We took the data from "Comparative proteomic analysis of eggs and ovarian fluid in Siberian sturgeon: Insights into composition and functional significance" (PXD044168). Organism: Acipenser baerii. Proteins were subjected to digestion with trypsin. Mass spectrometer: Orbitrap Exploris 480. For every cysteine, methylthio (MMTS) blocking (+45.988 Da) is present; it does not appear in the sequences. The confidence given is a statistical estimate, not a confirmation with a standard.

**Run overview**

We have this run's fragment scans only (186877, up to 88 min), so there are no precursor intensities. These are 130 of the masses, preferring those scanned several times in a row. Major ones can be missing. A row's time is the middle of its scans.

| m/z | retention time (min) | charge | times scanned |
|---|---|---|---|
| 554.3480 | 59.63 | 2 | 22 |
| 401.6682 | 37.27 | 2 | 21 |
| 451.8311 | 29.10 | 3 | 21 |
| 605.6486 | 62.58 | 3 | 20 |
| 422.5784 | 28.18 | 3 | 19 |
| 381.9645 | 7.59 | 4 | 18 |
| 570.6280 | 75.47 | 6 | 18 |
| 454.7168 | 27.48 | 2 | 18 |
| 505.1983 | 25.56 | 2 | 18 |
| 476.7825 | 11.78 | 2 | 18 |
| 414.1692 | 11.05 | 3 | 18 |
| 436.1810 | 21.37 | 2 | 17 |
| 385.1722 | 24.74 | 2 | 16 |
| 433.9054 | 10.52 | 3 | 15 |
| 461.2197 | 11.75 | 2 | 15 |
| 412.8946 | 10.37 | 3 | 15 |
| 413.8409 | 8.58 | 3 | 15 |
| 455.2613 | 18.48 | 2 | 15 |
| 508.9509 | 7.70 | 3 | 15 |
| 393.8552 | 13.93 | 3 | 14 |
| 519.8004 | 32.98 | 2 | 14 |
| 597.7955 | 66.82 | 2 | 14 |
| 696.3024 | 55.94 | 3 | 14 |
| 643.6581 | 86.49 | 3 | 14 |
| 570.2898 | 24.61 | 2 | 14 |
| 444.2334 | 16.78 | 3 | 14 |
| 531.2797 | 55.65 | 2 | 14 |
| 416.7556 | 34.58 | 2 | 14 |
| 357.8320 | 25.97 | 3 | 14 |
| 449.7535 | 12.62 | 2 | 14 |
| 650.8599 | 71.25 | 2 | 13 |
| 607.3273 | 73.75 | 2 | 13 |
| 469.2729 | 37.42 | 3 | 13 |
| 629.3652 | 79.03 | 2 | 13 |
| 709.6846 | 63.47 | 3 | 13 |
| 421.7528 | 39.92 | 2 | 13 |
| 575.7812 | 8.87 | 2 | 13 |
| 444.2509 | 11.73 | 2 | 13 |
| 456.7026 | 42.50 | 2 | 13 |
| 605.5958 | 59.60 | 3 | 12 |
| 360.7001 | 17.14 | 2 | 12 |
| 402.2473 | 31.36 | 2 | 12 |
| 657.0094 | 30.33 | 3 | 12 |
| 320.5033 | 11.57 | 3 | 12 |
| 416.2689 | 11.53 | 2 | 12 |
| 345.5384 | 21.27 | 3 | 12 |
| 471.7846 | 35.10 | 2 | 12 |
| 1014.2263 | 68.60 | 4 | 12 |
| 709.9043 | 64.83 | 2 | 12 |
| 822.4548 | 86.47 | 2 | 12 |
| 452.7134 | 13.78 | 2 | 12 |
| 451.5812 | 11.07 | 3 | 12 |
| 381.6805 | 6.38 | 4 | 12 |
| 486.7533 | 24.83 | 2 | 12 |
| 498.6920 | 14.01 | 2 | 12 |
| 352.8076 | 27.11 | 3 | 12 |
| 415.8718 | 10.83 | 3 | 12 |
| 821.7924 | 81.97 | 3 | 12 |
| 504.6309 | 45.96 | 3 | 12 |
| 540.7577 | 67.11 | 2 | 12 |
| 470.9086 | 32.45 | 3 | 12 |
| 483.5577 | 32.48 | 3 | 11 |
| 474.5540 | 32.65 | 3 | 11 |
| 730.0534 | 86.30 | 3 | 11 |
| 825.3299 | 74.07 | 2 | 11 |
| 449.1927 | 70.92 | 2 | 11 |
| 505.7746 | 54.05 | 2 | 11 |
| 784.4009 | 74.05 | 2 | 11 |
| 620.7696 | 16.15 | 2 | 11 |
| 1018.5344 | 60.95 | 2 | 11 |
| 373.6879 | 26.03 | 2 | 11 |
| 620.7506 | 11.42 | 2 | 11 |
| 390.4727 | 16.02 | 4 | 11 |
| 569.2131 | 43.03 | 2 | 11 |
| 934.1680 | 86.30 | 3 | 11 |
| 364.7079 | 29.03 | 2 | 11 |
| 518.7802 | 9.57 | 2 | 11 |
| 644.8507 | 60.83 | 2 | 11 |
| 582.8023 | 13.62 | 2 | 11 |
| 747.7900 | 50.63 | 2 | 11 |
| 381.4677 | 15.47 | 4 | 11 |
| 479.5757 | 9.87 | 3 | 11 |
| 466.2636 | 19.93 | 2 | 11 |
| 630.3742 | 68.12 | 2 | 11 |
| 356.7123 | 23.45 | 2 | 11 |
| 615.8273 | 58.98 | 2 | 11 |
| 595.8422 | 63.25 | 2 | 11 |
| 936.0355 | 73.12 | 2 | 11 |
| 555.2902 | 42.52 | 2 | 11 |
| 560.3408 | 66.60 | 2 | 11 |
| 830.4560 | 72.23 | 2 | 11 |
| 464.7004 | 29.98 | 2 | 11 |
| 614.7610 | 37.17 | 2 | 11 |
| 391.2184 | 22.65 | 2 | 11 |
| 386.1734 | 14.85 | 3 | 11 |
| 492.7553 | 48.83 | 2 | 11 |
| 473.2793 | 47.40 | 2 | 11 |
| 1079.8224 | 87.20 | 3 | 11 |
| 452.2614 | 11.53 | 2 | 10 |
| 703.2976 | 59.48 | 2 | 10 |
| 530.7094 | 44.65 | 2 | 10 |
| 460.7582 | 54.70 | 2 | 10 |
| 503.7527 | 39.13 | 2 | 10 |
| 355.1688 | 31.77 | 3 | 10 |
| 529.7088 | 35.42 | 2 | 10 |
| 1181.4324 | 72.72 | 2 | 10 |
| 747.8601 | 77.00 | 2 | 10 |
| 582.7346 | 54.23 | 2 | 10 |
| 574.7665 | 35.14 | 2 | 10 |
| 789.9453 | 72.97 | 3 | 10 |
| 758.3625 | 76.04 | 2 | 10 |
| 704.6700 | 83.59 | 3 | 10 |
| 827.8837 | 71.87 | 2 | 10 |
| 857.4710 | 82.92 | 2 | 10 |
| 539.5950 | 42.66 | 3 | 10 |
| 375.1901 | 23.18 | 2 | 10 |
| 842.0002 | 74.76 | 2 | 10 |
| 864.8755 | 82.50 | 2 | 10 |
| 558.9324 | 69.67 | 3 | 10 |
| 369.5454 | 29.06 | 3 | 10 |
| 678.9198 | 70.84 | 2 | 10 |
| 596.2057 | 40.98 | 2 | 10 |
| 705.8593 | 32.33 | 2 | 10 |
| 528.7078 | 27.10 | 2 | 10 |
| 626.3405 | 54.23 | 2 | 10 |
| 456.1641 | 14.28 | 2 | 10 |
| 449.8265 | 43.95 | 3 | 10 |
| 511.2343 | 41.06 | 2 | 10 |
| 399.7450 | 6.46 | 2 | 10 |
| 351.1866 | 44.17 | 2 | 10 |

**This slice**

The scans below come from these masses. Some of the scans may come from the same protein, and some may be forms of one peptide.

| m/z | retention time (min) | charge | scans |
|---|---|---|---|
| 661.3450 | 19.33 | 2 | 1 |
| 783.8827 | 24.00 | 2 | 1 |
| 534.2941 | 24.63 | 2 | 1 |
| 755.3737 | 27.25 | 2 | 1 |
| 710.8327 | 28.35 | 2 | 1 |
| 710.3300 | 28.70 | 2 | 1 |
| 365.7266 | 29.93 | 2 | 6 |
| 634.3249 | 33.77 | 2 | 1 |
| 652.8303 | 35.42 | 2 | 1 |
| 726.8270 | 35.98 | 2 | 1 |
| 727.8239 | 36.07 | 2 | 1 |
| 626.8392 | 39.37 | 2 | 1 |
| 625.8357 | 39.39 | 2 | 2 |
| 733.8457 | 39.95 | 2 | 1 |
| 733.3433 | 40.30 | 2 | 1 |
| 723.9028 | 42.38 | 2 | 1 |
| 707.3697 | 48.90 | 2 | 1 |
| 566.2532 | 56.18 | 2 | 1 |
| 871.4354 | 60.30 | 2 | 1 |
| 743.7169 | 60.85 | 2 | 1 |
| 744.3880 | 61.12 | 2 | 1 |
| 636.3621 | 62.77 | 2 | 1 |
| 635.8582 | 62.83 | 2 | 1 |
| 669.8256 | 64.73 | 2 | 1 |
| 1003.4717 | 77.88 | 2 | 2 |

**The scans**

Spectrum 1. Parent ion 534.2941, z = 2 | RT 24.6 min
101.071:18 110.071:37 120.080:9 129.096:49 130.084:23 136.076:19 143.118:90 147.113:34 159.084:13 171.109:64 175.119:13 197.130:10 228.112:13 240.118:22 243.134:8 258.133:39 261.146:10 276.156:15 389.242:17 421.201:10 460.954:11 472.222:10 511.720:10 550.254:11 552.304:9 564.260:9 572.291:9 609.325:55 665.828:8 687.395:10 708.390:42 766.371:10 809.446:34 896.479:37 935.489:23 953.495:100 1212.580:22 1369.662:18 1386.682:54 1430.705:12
Best candidate: IGSTVGYIEK selected as M+1, probability 0.99
Protein: Sorbin and SH3 domain-containing protein 1 (EOD39_4982, A0A662Z041, Acipenser ruthenus)
Interpreted peaks:
ion	m/z
y1-NH3	130.084
imm. Y	136.076
a2	143.118
y1	147.113
int IE	243.134
y2	276.156
y3	389.242
y4	552.304
y5	609.325
y6	708.390
y7	809.446
y8	896.479
y9-H2O	935.489
y9	953.495

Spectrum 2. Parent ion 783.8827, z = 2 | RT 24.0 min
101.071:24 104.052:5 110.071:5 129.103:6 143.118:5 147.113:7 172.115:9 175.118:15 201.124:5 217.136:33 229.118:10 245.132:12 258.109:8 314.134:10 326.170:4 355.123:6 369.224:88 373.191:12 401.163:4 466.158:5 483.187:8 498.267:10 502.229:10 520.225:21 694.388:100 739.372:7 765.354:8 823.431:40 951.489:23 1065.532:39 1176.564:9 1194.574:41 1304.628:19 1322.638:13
Best candidate: MLQENQEPVEPPR, probability 0.99
Protein: Sorbin and SH3 domain-containing protein 1 (EOD39_4982, A0A662Z041, Acipenser ruthenus)
Interpreted peaks:
ion	m/z
imm. Q	101.071
imm. M	104.052
y1	175.118
int VE-CO	201.124
a2	217.136
int VE	229.118
b2	245.132
int QE	258.109
int EPV	326.170
y3	369.224
b3	373.191
y4	498.267
b4	502.229
y6	694.388
y7	823.431
y8	951.489
y9	1065.532
y10-H2O	1176.564
y10	1194.574
y11-H2O	1304.628
y11	1322.638

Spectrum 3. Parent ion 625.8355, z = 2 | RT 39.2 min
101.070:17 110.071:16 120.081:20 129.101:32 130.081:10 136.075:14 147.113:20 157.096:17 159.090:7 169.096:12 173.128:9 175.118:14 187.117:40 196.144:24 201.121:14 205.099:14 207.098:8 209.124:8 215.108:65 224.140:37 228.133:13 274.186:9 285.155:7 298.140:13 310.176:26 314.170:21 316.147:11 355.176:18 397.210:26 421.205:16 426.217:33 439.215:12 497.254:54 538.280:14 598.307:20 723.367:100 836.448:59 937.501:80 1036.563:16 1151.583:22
Best candidate: VDVTIGQVEYK, probability 0.99
Protein: Nothepsin (CTSE, A0AAD8G3S2, Acipenser oxyrinchus)
Interpreted peaks:
ion	m/z
imm. Q	101.070
y1-H2O	129.101
imm. Y	136.075
y1	147.113
int VT-CO	173.128
int VT	201.121
int QV	228.133
int GQV	285.155
int DVT-H2O	298.140
y2	310.176
b3	314.170
int DVT	316.147
b4-H2O	397.210
y3-H2O	421.205
y3	439.215
y4	538.280
y6	723.367
y7	836.448
y8	937.501
y9	1036.563
y10	1151.583

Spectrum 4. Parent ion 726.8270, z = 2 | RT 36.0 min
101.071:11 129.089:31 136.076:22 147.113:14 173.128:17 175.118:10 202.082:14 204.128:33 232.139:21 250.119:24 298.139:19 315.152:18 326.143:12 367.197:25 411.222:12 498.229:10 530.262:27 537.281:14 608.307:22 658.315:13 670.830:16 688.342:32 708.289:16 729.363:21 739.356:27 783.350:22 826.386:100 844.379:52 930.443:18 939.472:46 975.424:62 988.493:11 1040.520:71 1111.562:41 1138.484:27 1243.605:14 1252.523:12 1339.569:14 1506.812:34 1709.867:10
Best candidate: LSNYMDAQYYGK, probability 0.99
Protein: Nothepsin (CTSE, A0AAD8G3S2, Acipenser oxyrinchus)
Interpreted peaks:
ion	m/z
imm. Q	101.071
imm. Y	136.076
y1	147.113
a2	173.128
int SN	202.082
b3-NH3	298.139
y3	367.197
y4	530.262
y5	658.315
y6	729.363
y7-H2O	826.386
y7	844.379
y8	975.424
y9	1138.484
y10	1252.523
y11	1339.569
Looks chimeric with: IPAEINQPNWSGK, 2+, precursor 727.37. Ions: b4 411.222, y6 688.342, y8 930.443, y11 1243.605

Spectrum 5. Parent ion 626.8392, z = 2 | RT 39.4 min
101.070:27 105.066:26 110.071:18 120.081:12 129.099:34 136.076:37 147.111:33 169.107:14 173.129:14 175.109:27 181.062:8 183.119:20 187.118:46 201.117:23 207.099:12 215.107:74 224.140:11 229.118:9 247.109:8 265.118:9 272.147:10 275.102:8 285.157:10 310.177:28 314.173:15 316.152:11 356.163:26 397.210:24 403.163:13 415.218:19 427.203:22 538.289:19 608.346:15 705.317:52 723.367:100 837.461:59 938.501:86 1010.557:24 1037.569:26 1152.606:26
Best candidate: VDVTIGQVEYK selected as M+2, probability 0.99
Protein: Nothepsin (CTSE, A0AAD8G3S2, Acipenser oxyrinchus)
Interpreted peaks:
ion	m/z
imm. Q	101.070
imm. Y	136.076
y1	147.111
b2	215.107
int GQV	285.157
y2	310.177
b3	314.173
int DVT	316.152
b4-H2O	397.210
b4	415.218
y4	538.289
y6	723.367

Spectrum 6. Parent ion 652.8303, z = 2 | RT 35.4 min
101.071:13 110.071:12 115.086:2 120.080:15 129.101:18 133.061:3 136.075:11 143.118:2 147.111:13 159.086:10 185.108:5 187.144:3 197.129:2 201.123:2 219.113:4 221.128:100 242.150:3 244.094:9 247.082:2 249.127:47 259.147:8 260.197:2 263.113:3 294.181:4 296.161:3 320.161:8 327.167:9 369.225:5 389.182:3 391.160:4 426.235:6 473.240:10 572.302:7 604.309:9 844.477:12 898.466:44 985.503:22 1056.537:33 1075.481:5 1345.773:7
Best candidate: TFASPTQVYYK, probability 0.99
Protein: ATP synthase F(1) complex subunit delta, mitochondrial (ATP5F1D, A0AAD8FTA5, Acipenser oxyrinchus)
Interpreted peaks:
ion	m/z
imm. Q	101.071
imm. F	120.080
y1-H2O	129.101
imm. Y	136.075
y1	147.111
int FA	219.113
a2	221.128
b2	249.127
b3	320.161
int PTQ	327.167
b4-H2O	389.182
int PTQV	426.235
y3	473.240
y4	572.302
y7	898.466
y8	985.503
y9	1056.537

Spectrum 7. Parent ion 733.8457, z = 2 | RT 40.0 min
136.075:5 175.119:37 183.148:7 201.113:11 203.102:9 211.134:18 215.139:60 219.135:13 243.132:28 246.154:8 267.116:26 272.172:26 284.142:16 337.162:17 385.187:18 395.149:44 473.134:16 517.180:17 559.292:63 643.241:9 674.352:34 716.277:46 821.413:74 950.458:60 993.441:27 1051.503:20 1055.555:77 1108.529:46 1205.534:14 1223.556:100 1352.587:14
Best candidate: LEDGTEFDSSLPR selected as M+1, probability 0.99
Protein: peptidylprolyl isomerase (FKBP2, A0AAD8CPZ3, Acipenser oxyrinchus)
Interpreted peaks:
ion	m/z
y1	175.119
a2	215.139
b2	243.132
y2	272.172
y6	674.352
y7	821.413
y8	950.458
y9	1051.503
y10	1108.529
y11-H2O	1205.534
y11	1223.556
y12	1352.587

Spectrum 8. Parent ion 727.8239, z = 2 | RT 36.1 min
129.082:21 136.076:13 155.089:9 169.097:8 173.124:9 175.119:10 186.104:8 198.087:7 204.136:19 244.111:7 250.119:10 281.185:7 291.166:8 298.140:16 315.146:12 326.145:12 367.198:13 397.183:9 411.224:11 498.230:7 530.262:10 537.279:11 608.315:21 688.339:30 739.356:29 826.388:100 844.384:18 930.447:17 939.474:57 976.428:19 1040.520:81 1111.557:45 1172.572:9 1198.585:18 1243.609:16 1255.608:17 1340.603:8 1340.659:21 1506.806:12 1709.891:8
Best candidate: LSN(+0.98)YMDAQYYGK selected as M+1, probability 0.65; or LSNYMDAQYYGK selected as M+2, probability 0.05
Protein: Nothepsin (CTSE, A0AAD8G3S2, Acipenser oxyrinchus), if the peptide is right
Interpreted peaks (first sequence):
ion	m/z
imm. Y	136.076
y2	204.136
b3-H2O	298.140
y3	367.198
y4	530.262
y7-H2O	826.388
y7	844.384

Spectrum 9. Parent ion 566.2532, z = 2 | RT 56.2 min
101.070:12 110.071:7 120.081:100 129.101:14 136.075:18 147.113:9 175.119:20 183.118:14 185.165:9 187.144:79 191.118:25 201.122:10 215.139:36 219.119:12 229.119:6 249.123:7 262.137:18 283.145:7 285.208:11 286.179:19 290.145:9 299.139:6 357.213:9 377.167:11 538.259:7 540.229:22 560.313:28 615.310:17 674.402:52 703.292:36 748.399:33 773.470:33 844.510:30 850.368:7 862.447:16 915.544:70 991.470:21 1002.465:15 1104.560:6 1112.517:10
Best candidate: no confident match

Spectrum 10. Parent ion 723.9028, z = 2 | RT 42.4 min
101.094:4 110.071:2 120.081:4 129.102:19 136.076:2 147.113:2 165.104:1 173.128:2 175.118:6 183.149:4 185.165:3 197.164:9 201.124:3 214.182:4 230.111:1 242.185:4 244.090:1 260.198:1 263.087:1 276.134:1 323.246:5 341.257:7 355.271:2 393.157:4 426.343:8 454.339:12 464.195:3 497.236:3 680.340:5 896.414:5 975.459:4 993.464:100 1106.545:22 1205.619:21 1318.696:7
Best candidate: KLVIPSELGYGDR, probability 0.99
Protein: peptidylprolyl isomerase (FKBP2, A0AAD8CPZ3, Acipenser oxyrinchus)
Interpreted peaks:
ion	m/z
imm. Y	136.076
y1	175.118
b2	242.185
b3-H2O	323.246
b3	341.257
a4	426.343
b4	454.339
y9 2+	497.236
y6	680.340
y8	896.414
y9-H2O	975.459
y9	993.464
y10	1106.545
y11	1205.619
y12	1318.696

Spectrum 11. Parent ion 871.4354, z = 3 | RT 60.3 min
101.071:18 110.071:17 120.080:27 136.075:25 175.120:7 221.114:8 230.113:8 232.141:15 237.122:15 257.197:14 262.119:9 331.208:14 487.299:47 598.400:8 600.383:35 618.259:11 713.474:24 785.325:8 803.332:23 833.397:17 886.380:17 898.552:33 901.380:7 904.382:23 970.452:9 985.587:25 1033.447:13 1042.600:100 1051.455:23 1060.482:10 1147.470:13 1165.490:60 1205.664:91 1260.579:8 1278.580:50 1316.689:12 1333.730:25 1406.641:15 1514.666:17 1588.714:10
Best candidate: TYTHDGQTFNLQYGSGQLLGVVGR selected as M+1, probability 0.99
Protein: Nothepsin (CTSE, A0AAD8G3S2, Acipenser oxyrinchus)
Interpreted peaks:
ion	m/z
imm. Q	101.071
imm. H	110.071
imm. F	120.080
imm. Y	136.075
y1	175.120
int QT	230.113
y2	232.141
a2	237.122
int FN	262.119
y3	331.208
y5	487.299
y6	600.383
b5	618.259
y7	713.474
b7-H2O	785.325
b7	803.332
b8-H2O	886.380
y9	898.552
b8	904.382
y10	985.587
b9-H2O	1033.447
y11	1042.600
b9	1051.455
b10-H2O	1147.470
b10	1165.490
y12	1205.664
b11-H2O	1260.579
b11	1278.580
y13-NH3	1316.689
y13	1333.730
b12	1406.641

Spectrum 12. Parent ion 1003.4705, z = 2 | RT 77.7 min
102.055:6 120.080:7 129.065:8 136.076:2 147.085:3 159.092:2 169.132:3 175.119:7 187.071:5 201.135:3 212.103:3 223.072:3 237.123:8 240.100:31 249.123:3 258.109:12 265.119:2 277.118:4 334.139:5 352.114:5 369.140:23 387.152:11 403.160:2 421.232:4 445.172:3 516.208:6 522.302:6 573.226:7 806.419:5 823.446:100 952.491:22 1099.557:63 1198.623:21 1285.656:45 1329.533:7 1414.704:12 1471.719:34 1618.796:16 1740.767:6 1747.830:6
Best candidate: EQEFGESVFEPGFTFVR selected as M+1, probability 0.99
Protein: Nothepsin (CTSE, A0AAD8G3S2, Acipenser oxyrinchus)
Interpreted peaks:
ion	m/z
a1	102.055
imm. F	120.080
y1	175.119
int GE	187.071
b2-H2O	240.100
int FT	249.123
b2	258.109
int EF	277.118
int EFG	334.139
b3-H2O	369.140
b3	387.152
b4-H2O	516.208
y4	522.302
b5-H2O	573.226
y7-NH3	806.419
y7	823.446
y8	952.491
y9	1099.557
y10	1198.623
y11	1285.656
y12	1414.704
y13	1471.719
y14	1618.796
y15	1747.830

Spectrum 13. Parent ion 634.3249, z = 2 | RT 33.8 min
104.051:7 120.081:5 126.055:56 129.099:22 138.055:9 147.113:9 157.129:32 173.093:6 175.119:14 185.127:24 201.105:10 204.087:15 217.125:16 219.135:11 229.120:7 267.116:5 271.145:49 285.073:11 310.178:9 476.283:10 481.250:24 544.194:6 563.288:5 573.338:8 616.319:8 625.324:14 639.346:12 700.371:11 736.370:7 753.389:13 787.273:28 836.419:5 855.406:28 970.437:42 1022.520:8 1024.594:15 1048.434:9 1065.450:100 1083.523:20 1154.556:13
Best candidate: LAIDTESEVYK, probability 0.99
Protein: Sorbin and SH3 domain-containing protein 1 (EOD39_4982, A0A662Z041, Acipenser ruthenus)
Interpreted peaks:
ion	m/z
y1	147.113
b2	185.127
y2	310.178
y5	625.324
y7	855.406
y8	970.437
y9	1083.523
y10	1154.556

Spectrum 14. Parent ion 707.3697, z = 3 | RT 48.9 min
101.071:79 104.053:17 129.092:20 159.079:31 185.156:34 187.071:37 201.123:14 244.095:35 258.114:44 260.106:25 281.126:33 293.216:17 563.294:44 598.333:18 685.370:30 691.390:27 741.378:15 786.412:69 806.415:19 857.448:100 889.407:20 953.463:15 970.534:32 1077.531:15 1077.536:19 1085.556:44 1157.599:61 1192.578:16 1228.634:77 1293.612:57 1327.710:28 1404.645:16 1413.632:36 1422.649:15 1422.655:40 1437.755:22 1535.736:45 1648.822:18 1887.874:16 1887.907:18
Best candidate: VLQEILETDGDVDKPSGFR selected as M+2, probability 0.90
Protein: Sorbin and SH3 domain-containing protein 1 (EOD39_4982, A0A662Z041, Acipenser ruthenus)
Interpreted peaks:
ion	m/z
imm. Q	101.071
y5	563.294
y6	691.390
y7	806.415
y17 2+	953.463
y10	1077.531
y12	1293.612
y13-H2O	1404.645
y13	1422.649
y14	1535.736
y15	1648.822
y17-H2O	1887.907

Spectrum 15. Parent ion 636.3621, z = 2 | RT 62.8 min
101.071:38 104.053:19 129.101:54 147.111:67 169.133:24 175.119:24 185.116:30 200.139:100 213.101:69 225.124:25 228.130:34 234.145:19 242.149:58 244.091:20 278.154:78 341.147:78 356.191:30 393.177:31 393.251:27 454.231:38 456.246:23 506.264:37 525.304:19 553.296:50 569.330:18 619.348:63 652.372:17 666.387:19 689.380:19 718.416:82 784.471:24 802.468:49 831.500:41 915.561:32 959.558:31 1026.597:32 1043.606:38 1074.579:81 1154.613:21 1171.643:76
Best candidate: VPDQLVILDMK selected as M+1, probability 0.99
Protein: Transmembrane emp24 domain-containing protein 10 (EOD39_21752, A0A444URT5, Acipenser ruthenus)
Interpreted peaks:
ion	m/z
imm. Q	101.071
imm. M	104.053
y1-H2O	129.101
y1	147.111
a2	169.133
int QL	242.149
int DQ	244.091
y2	278.154
int PDQ	341.147
y3	393.177
int PDQL	454.231
int DQLV	456.246
y4	506.264
a5	525.304
b5	553.296
y5	619.348
b6	652.372
y6	718.416
y7	831.500
y8	959.558
y9	1074.579
y10-NH3	1154.613
y10	1171.643

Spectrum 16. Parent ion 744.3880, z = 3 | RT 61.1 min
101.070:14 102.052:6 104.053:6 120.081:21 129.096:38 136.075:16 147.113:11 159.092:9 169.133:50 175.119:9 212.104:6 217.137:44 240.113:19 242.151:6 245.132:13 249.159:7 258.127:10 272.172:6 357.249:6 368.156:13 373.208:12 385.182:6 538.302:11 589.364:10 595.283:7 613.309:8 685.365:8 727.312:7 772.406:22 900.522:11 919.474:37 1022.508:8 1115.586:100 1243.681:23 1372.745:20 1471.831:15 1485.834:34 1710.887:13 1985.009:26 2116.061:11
Best candidate: LMEQQQVEKPVFSFYLSR selected as M+2, probability 0.99
Protein: Nothepsin (CTSE, A0AAD8G3S2, Acipenser oxyrinchus)
Interpreted peaks:
ion	m/z
imm. Q	101.070
imm. M	104.053
imm. F	120.081
imm. Y	136.075
y1	175.119
a2	217.137
b2	245.132
int QQQ	385.182
y4	538.302
y5	685.365
y6	772.406
y7	919.474
y9	1115.586
y10	1243.681
y11	1372.745
y14-NH3	1710.887
y16	1985.009
y17	2116.061

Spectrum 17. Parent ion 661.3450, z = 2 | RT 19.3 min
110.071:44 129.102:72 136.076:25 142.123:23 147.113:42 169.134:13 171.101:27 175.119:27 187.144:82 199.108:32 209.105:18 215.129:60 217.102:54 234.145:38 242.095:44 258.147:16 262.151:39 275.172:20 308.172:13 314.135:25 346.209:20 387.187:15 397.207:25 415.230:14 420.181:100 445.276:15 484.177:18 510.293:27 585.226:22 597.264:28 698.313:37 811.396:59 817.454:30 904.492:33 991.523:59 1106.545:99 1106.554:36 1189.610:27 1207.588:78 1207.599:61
Best candidate: ITDSSGHLLYSK selected as M+1, probability 0.99
Protein: Transmembrane emp24 domain-containing protein 10 (EOD39_21752, A0A444URT5, Acipenser ruthenus)
Interpreted peaks:
ion	m/z
imm. H	110.071
y1-H2O	129.102
imm. Y	136.076
y1	147.113
a2	187.144
y2	234.145
int GHL	308.172
y3	397.207
y4	510.293
b7	698.313
b8	811.396
y7	817.454
y8	904.492
y9	991.523
y10	1106.545
y11	1207.599

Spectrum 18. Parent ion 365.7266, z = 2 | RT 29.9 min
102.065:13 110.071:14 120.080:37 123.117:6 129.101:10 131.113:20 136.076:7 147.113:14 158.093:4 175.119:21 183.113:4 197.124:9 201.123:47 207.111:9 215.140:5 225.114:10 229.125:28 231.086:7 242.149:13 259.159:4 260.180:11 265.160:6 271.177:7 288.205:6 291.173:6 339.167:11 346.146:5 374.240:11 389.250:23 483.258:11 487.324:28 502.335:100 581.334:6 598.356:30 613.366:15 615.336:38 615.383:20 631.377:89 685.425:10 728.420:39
Best candidate: no peptide assigned

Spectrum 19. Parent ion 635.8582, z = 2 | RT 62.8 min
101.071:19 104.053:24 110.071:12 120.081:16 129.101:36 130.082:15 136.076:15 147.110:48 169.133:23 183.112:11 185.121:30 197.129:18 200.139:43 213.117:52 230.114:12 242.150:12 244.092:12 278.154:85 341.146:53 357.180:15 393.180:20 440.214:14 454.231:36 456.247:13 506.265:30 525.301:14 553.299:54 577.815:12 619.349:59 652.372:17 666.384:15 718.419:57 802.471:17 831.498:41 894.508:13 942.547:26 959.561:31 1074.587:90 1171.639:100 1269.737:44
Best candidate: VPDQLVILDMK, probability 0.99
Protein: Transmembrane emp24 domain-containing protein 10 (EOD39_21752, A0A444URT5, Acipenser ruthenus)
Interpreted peaks:
ion	m/z
imm. Q	101.071
imm. M	104.053
y1-H2O	129.101
a2	169.133
b2	197.129
int QL	242.150
int DQ	244.092
y2	278.154
int PDQ	341.146
int DQL	357.180
y3	393.180
b4	440.214
int PDQL	454.231
int DQLV	456.247
y4	506.265
a5	525.301
b5	553.299
y10-NH3 2+	577.815
y5	619.349
b6	652.372
int PDQLVI	666.384
y6	718.419
y7	831.498
y8	959.561
y9	1074.587
y10	1171.639

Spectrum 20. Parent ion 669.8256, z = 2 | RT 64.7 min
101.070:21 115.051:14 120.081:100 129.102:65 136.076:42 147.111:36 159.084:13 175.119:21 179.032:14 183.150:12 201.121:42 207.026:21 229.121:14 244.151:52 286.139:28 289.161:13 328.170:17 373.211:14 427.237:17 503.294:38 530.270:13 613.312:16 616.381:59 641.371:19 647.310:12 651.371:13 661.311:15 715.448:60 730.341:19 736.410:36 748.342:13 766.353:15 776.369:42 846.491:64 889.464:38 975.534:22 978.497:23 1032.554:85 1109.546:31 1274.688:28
Best candidate: GCVGEMVLTLNR selected as M+1, probability 0.99
Protein: Sorbin and SH3 domain-containing protein 1 (EOD39_4982, A0A662Z041, Acipenser ruthenus)
Interpreted peaks:
ion	m/z
y1	175.119
a2	179.032
b2	207.026
int VGE	286.139
y2	289.161
y4	503.294
y5	616.381
y6	715.448
y7	846.491
y8	975.534
y9	1032.554

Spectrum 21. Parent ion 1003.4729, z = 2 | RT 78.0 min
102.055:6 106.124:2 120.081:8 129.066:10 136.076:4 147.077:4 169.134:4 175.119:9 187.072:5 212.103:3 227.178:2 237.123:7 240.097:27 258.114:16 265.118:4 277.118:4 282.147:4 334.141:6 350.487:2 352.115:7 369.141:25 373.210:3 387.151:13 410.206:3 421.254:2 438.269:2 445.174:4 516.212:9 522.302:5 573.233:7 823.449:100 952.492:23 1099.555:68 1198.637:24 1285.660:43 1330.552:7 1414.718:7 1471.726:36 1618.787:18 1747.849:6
Best candidate: EQEFGESVFEPGFTFVR selected as M+1, probability 0.99
Protein: Nothepsin (CTSE, A0AAD8G3S2, Acipenser oxyrinchus)
Interpreted peaks:
ion	m/z
a1	102.055
imm. F	120.081
y1	175.119
int GE	187.072
b2-H2O	240.097
int EF	277.118
int EFG	334.141
b3-H2O	369.141
b3	387.151
y3	421.254
b4-H2O	516.212
y4	522.302
b5-H2O	573.233
y7	823.449
y8	952.492
y9	1099.555
y10	1198.637
y11	1285.660
y12	1414.718
y13	1471.726
y14	1618.787
y15	1747.849

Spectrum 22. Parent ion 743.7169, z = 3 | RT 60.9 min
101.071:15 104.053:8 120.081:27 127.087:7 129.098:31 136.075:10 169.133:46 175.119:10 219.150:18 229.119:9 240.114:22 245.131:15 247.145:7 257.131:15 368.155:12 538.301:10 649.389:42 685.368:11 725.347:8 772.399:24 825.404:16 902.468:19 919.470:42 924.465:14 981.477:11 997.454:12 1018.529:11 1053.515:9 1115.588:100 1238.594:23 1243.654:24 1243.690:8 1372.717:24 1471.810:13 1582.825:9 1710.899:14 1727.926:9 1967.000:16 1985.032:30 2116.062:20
Best candidate: LMEQQQVEKPVFSFYLSR, probability 0.99
Protein: Nothepsin (CTSE, A0AAD8G3S2, Acipenser oxyrinchus)
Interpreted peaks:
ion	m/z
imm. Q	101.071
imm. M	104.053
imm. F	120.081
imm. Y	136.075
y1	175.119
int VF-CO	219.150
int VE	229.119
b2	245.131
int VF	247.145
y4	538.301
y5	685.368
y6	772.399
y7	919.470
y8	1018.529
y9	1115.588
y10	1243.690
y11	1372.717
y12	1471.810
y13-NH3	1582.825
y14-NH3	1710.899
y14	1727.926
y16-H2O	1967.000
y16	1985.032
y17	2116.062

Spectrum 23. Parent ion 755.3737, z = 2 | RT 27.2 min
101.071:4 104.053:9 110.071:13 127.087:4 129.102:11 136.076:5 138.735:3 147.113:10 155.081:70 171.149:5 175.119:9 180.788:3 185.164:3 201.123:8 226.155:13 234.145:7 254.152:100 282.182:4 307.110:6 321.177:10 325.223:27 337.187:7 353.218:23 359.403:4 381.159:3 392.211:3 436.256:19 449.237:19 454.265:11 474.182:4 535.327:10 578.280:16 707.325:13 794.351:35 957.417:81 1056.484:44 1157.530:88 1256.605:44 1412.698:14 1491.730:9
Best candidate: PGVVTVYSEEGASSK, probability 0.99
Protein: ATP synthase F(1) complex subunit delta, mitochondrial (ATP5F1D, A0AAD8FTA5, Acipenser oxyrinchus)
Interpreted peaks:
ion	m/z
a2	127.087
y1-H2O	129.102
imm. Y	136.076
y1	147.113
b2	155.081
int VT	201.123
a3	226.155
y2	234.145
b3	254.152
y3	321.177
a4	325.223
b4	353.218
y4	392.211
b5-H2O	436.256
y5	449.237
b5	454.265
b6-H2O	535.327
y6	578.280
y7	707.325
y8	794.351
y9	957.417
y10	1056.484
y11	1157.530
y12	1256.605
y14	1412.698

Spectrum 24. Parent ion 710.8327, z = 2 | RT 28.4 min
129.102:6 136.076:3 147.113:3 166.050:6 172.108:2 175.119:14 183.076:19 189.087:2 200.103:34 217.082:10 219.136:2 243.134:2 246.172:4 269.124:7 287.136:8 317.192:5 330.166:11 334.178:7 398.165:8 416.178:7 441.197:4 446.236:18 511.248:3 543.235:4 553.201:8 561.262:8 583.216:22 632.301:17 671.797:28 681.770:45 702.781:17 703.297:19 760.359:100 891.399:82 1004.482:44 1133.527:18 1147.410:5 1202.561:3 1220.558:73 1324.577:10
Best candidate: AQSELMGAADEAAR selected as M+1, probability 0.99
Protein: ATP synthase F(1) complex subunit delta, mitochondrial (ATP5F1D, A0AAD8FTA5, Acipenser oxyrinchus)
Interpreted peaks:
ion	m/z
a2	172.108
y1	175.119
b2-NH3	183.076
int SE-CO	189.087
b2	200.103
int SE	217.082
int EL	243.134
b3-H2O	269.124
b3	287.136
y3	317.192
int SEL	330.166
b4-H2O	398.165
b4	416.178
y4	446.236
b5-H2O	511.248
y5	561.262
y6	632.301
y8	760.359
y9	891.399
y10	1004.482
y11	1133.527
y12	1220.558

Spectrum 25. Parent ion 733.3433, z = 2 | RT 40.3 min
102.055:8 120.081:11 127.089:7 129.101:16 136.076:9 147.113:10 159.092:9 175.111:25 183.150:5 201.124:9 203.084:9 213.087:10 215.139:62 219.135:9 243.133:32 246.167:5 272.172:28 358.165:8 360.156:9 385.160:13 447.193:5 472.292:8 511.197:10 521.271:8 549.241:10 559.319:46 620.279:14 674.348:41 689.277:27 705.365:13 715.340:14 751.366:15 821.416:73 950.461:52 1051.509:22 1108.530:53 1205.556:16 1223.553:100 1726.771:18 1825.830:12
Best candidate: LEDGTEFDSSLPR, probability 0.99
Protein: peptidylprolyl isomerase (FKBP2, A0AAD8CPZ3, Acipenser oxyrinchus)
Interpreted peaks:
ion	m/z
imm. E	102.055
imm. F	120.081
int SL	201.124
a2	215.139
b2	243.133
y2	272.172
b3	358.165
y4	472.292
y5	559.319
y6	674.348
y7	821.416
y8	950.461
y9	1051.509
y10	1108.530
y11-H2O	1205.556
y11	1223.553

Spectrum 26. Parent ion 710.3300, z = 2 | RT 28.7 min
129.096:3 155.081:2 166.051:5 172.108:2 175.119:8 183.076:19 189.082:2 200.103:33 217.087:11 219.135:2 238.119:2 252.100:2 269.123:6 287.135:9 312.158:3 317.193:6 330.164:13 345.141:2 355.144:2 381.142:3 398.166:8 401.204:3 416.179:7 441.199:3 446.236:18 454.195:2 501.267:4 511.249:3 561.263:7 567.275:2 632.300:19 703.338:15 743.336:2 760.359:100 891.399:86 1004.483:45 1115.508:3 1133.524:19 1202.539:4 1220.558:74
Best candidate: AQSELMGAADEAAR, probability 0.99
Protein: ATP synthase F(1) complex subunit delta, mitochondrial (ATP5F1D, A0AAD8FTA5, Acipenser oxyrinchus)
Interpreted peaks:
ion	m/z
a2	172.108
y1	175.119
b2-NH3	183.076
b2	200.103
b3-H2O	269.123
b3	287.135
int SEL-H2O	312.158
y3	317.193
int SEL	330.164
int QSE	345.141
b4-H2O	398.166
b4	416.179
y4	446.236
b5-H2O	511.249
y5	561.263
y6	632.300
y7	703.338
y8-NH3	743.336
y8	760.359
y9	891.399
y10	1004.483
y11-H2O	1115.508
y11	1133.524
y12-H2O	1202.539
y12	1220.558

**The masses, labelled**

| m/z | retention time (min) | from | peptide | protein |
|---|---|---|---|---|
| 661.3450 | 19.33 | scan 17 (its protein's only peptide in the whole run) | ITDSSGHLLYSK selected as M+1 | Transmembrane emp24 domain-containing protein 10 (A0A444URT5) (rests on one peptide) |
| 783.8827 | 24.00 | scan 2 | MLQENQEPVEPPR | Sorbin and SH3 domain-containing protein 1 (A0A662Z041) |
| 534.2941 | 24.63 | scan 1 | IGSTVGYIEK selected as M+1 | Sorbin and SH3 domain-containing protein 1 (A0A662Z041) |
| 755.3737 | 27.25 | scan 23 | PGVVTVYSEEGASSK | ATP5F1D |
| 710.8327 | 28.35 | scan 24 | AQSELMGAADEAAR selected as M+1 | ATP5F1D |
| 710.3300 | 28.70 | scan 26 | AQSELMGAADEAAR | ATP5F1D |
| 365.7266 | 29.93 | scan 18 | unknown | - |
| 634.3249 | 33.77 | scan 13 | LAIDTESEVYK | Sorbin and SH3 domain-containing protein 1 (A0A662Z041) |
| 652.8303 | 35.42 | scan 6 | TFASPTQVYYK | ATP5F1D |
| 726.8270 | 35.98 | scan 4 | LSNYMDAQYYGK | CTSE |
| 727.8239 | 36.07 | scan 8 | LSN(+0.98)YMDAQYYGK selected as M+1 (uncertain) | CTSE, if the peptide is right |
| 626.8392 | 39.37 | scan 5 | VDVTIGQVEYK selected as M+2 | CTSE |
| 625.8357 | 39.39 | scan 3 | VDVTIGQVEYK | CTSE |
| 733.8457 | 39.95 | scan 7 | LEDGTEFDSSLPR selected as M+1 | FKBP2 |
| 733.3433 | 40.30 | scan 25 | LEDGTEFDSSLPR | FKBP2 |
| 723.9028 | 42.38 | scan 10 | KLVIPSELGYGDR | FKBP2 |
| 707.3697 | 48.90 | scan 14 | VLQEILETDGDVDKPSGFR selected as M+2 | Sorbin and SH3 domain-containing protein 1 (A0A662Z041) |
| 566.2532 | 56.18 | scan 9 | unknown | - |
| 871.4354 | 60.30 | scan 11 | TYTHDGQTFNLQYGSGQLLGVVGR selected as M+1 | CTSE |
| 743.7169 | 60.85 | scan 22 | LMEQQQVEKPVFSFYLSR | CTSE |
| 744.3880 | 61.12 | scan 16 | LMEQQQVEKPVFSFYLSR selected as M+2 | CTSE |
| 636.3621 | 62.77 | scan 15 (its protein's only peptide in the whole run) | VPDQLVILDMK selected as M+1 | Transmembrane emp24 domain-containing protein 10 (A0A444URT5) (rests on one peptide) |
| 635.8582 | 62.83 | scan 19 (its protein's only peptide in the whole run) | VPDQLVILDMK | Transmembrane emp24 domain-containing protein 10 (A0A444URT5) (rests on one peptide) |
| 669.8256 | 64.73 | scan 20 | GCVGEMVLTLNR selected as M+1 | Sorbin and SH3 domain-containing protein 1 (A0A662Z041) |
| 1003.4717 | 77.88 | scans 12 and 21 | EQEFGESVFEPGFTFVR selected as M+1 | CTSE |

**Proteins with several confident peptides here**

- Scans 1, 2, 13, 14 and 20: 5 peptides of Sorbin and SH3 domain-containing protein 1 (EOD39_4982, A0A662Z041, Acipenser ruthenus). These scans cover residues 1542-1553, 1772-1795, 1802-1820 and 1829-1838 of its 1911 residues.
- Scans 3, 4, 5, 11, 12, 16, 21 and 22: 5 peptides of Nothepsin (CTSE, A0AAD8G3S2, Acipenser oxyrinchus). These scans cover residues 79-90, 136-159, 171-187, 213-230 and 333-343 of its 405 residues. Scan 8 may belong here too.
- Scans 6, 23, 24 and 26: 3 peptides of ATP synthase F(1) complex subunit delta, mitochondrial (ATP5F1D, A0AAD8FTA5, Acipenser oxyrinchus). These scans cover residues 35-45, 76-90 and 131-144 of its 162 residues.
- Scans 7, 10 and 25: 2 peptides of peptidylprolyl isomerase (FKBP2, A0AAD8CPZ3, Acipenser oxyrinchus). These scans cover residues 56-68 and 99-111 of its 138 residues.
- Scans 15, 17 and 19: 2 peptides of Transmembrane emp24 domain-containing protein 10 (EOD39_21752, A0A444URT5, Acipenser ruthenus). These scans cover residues 60-71 and 104-114 of its 206 residues.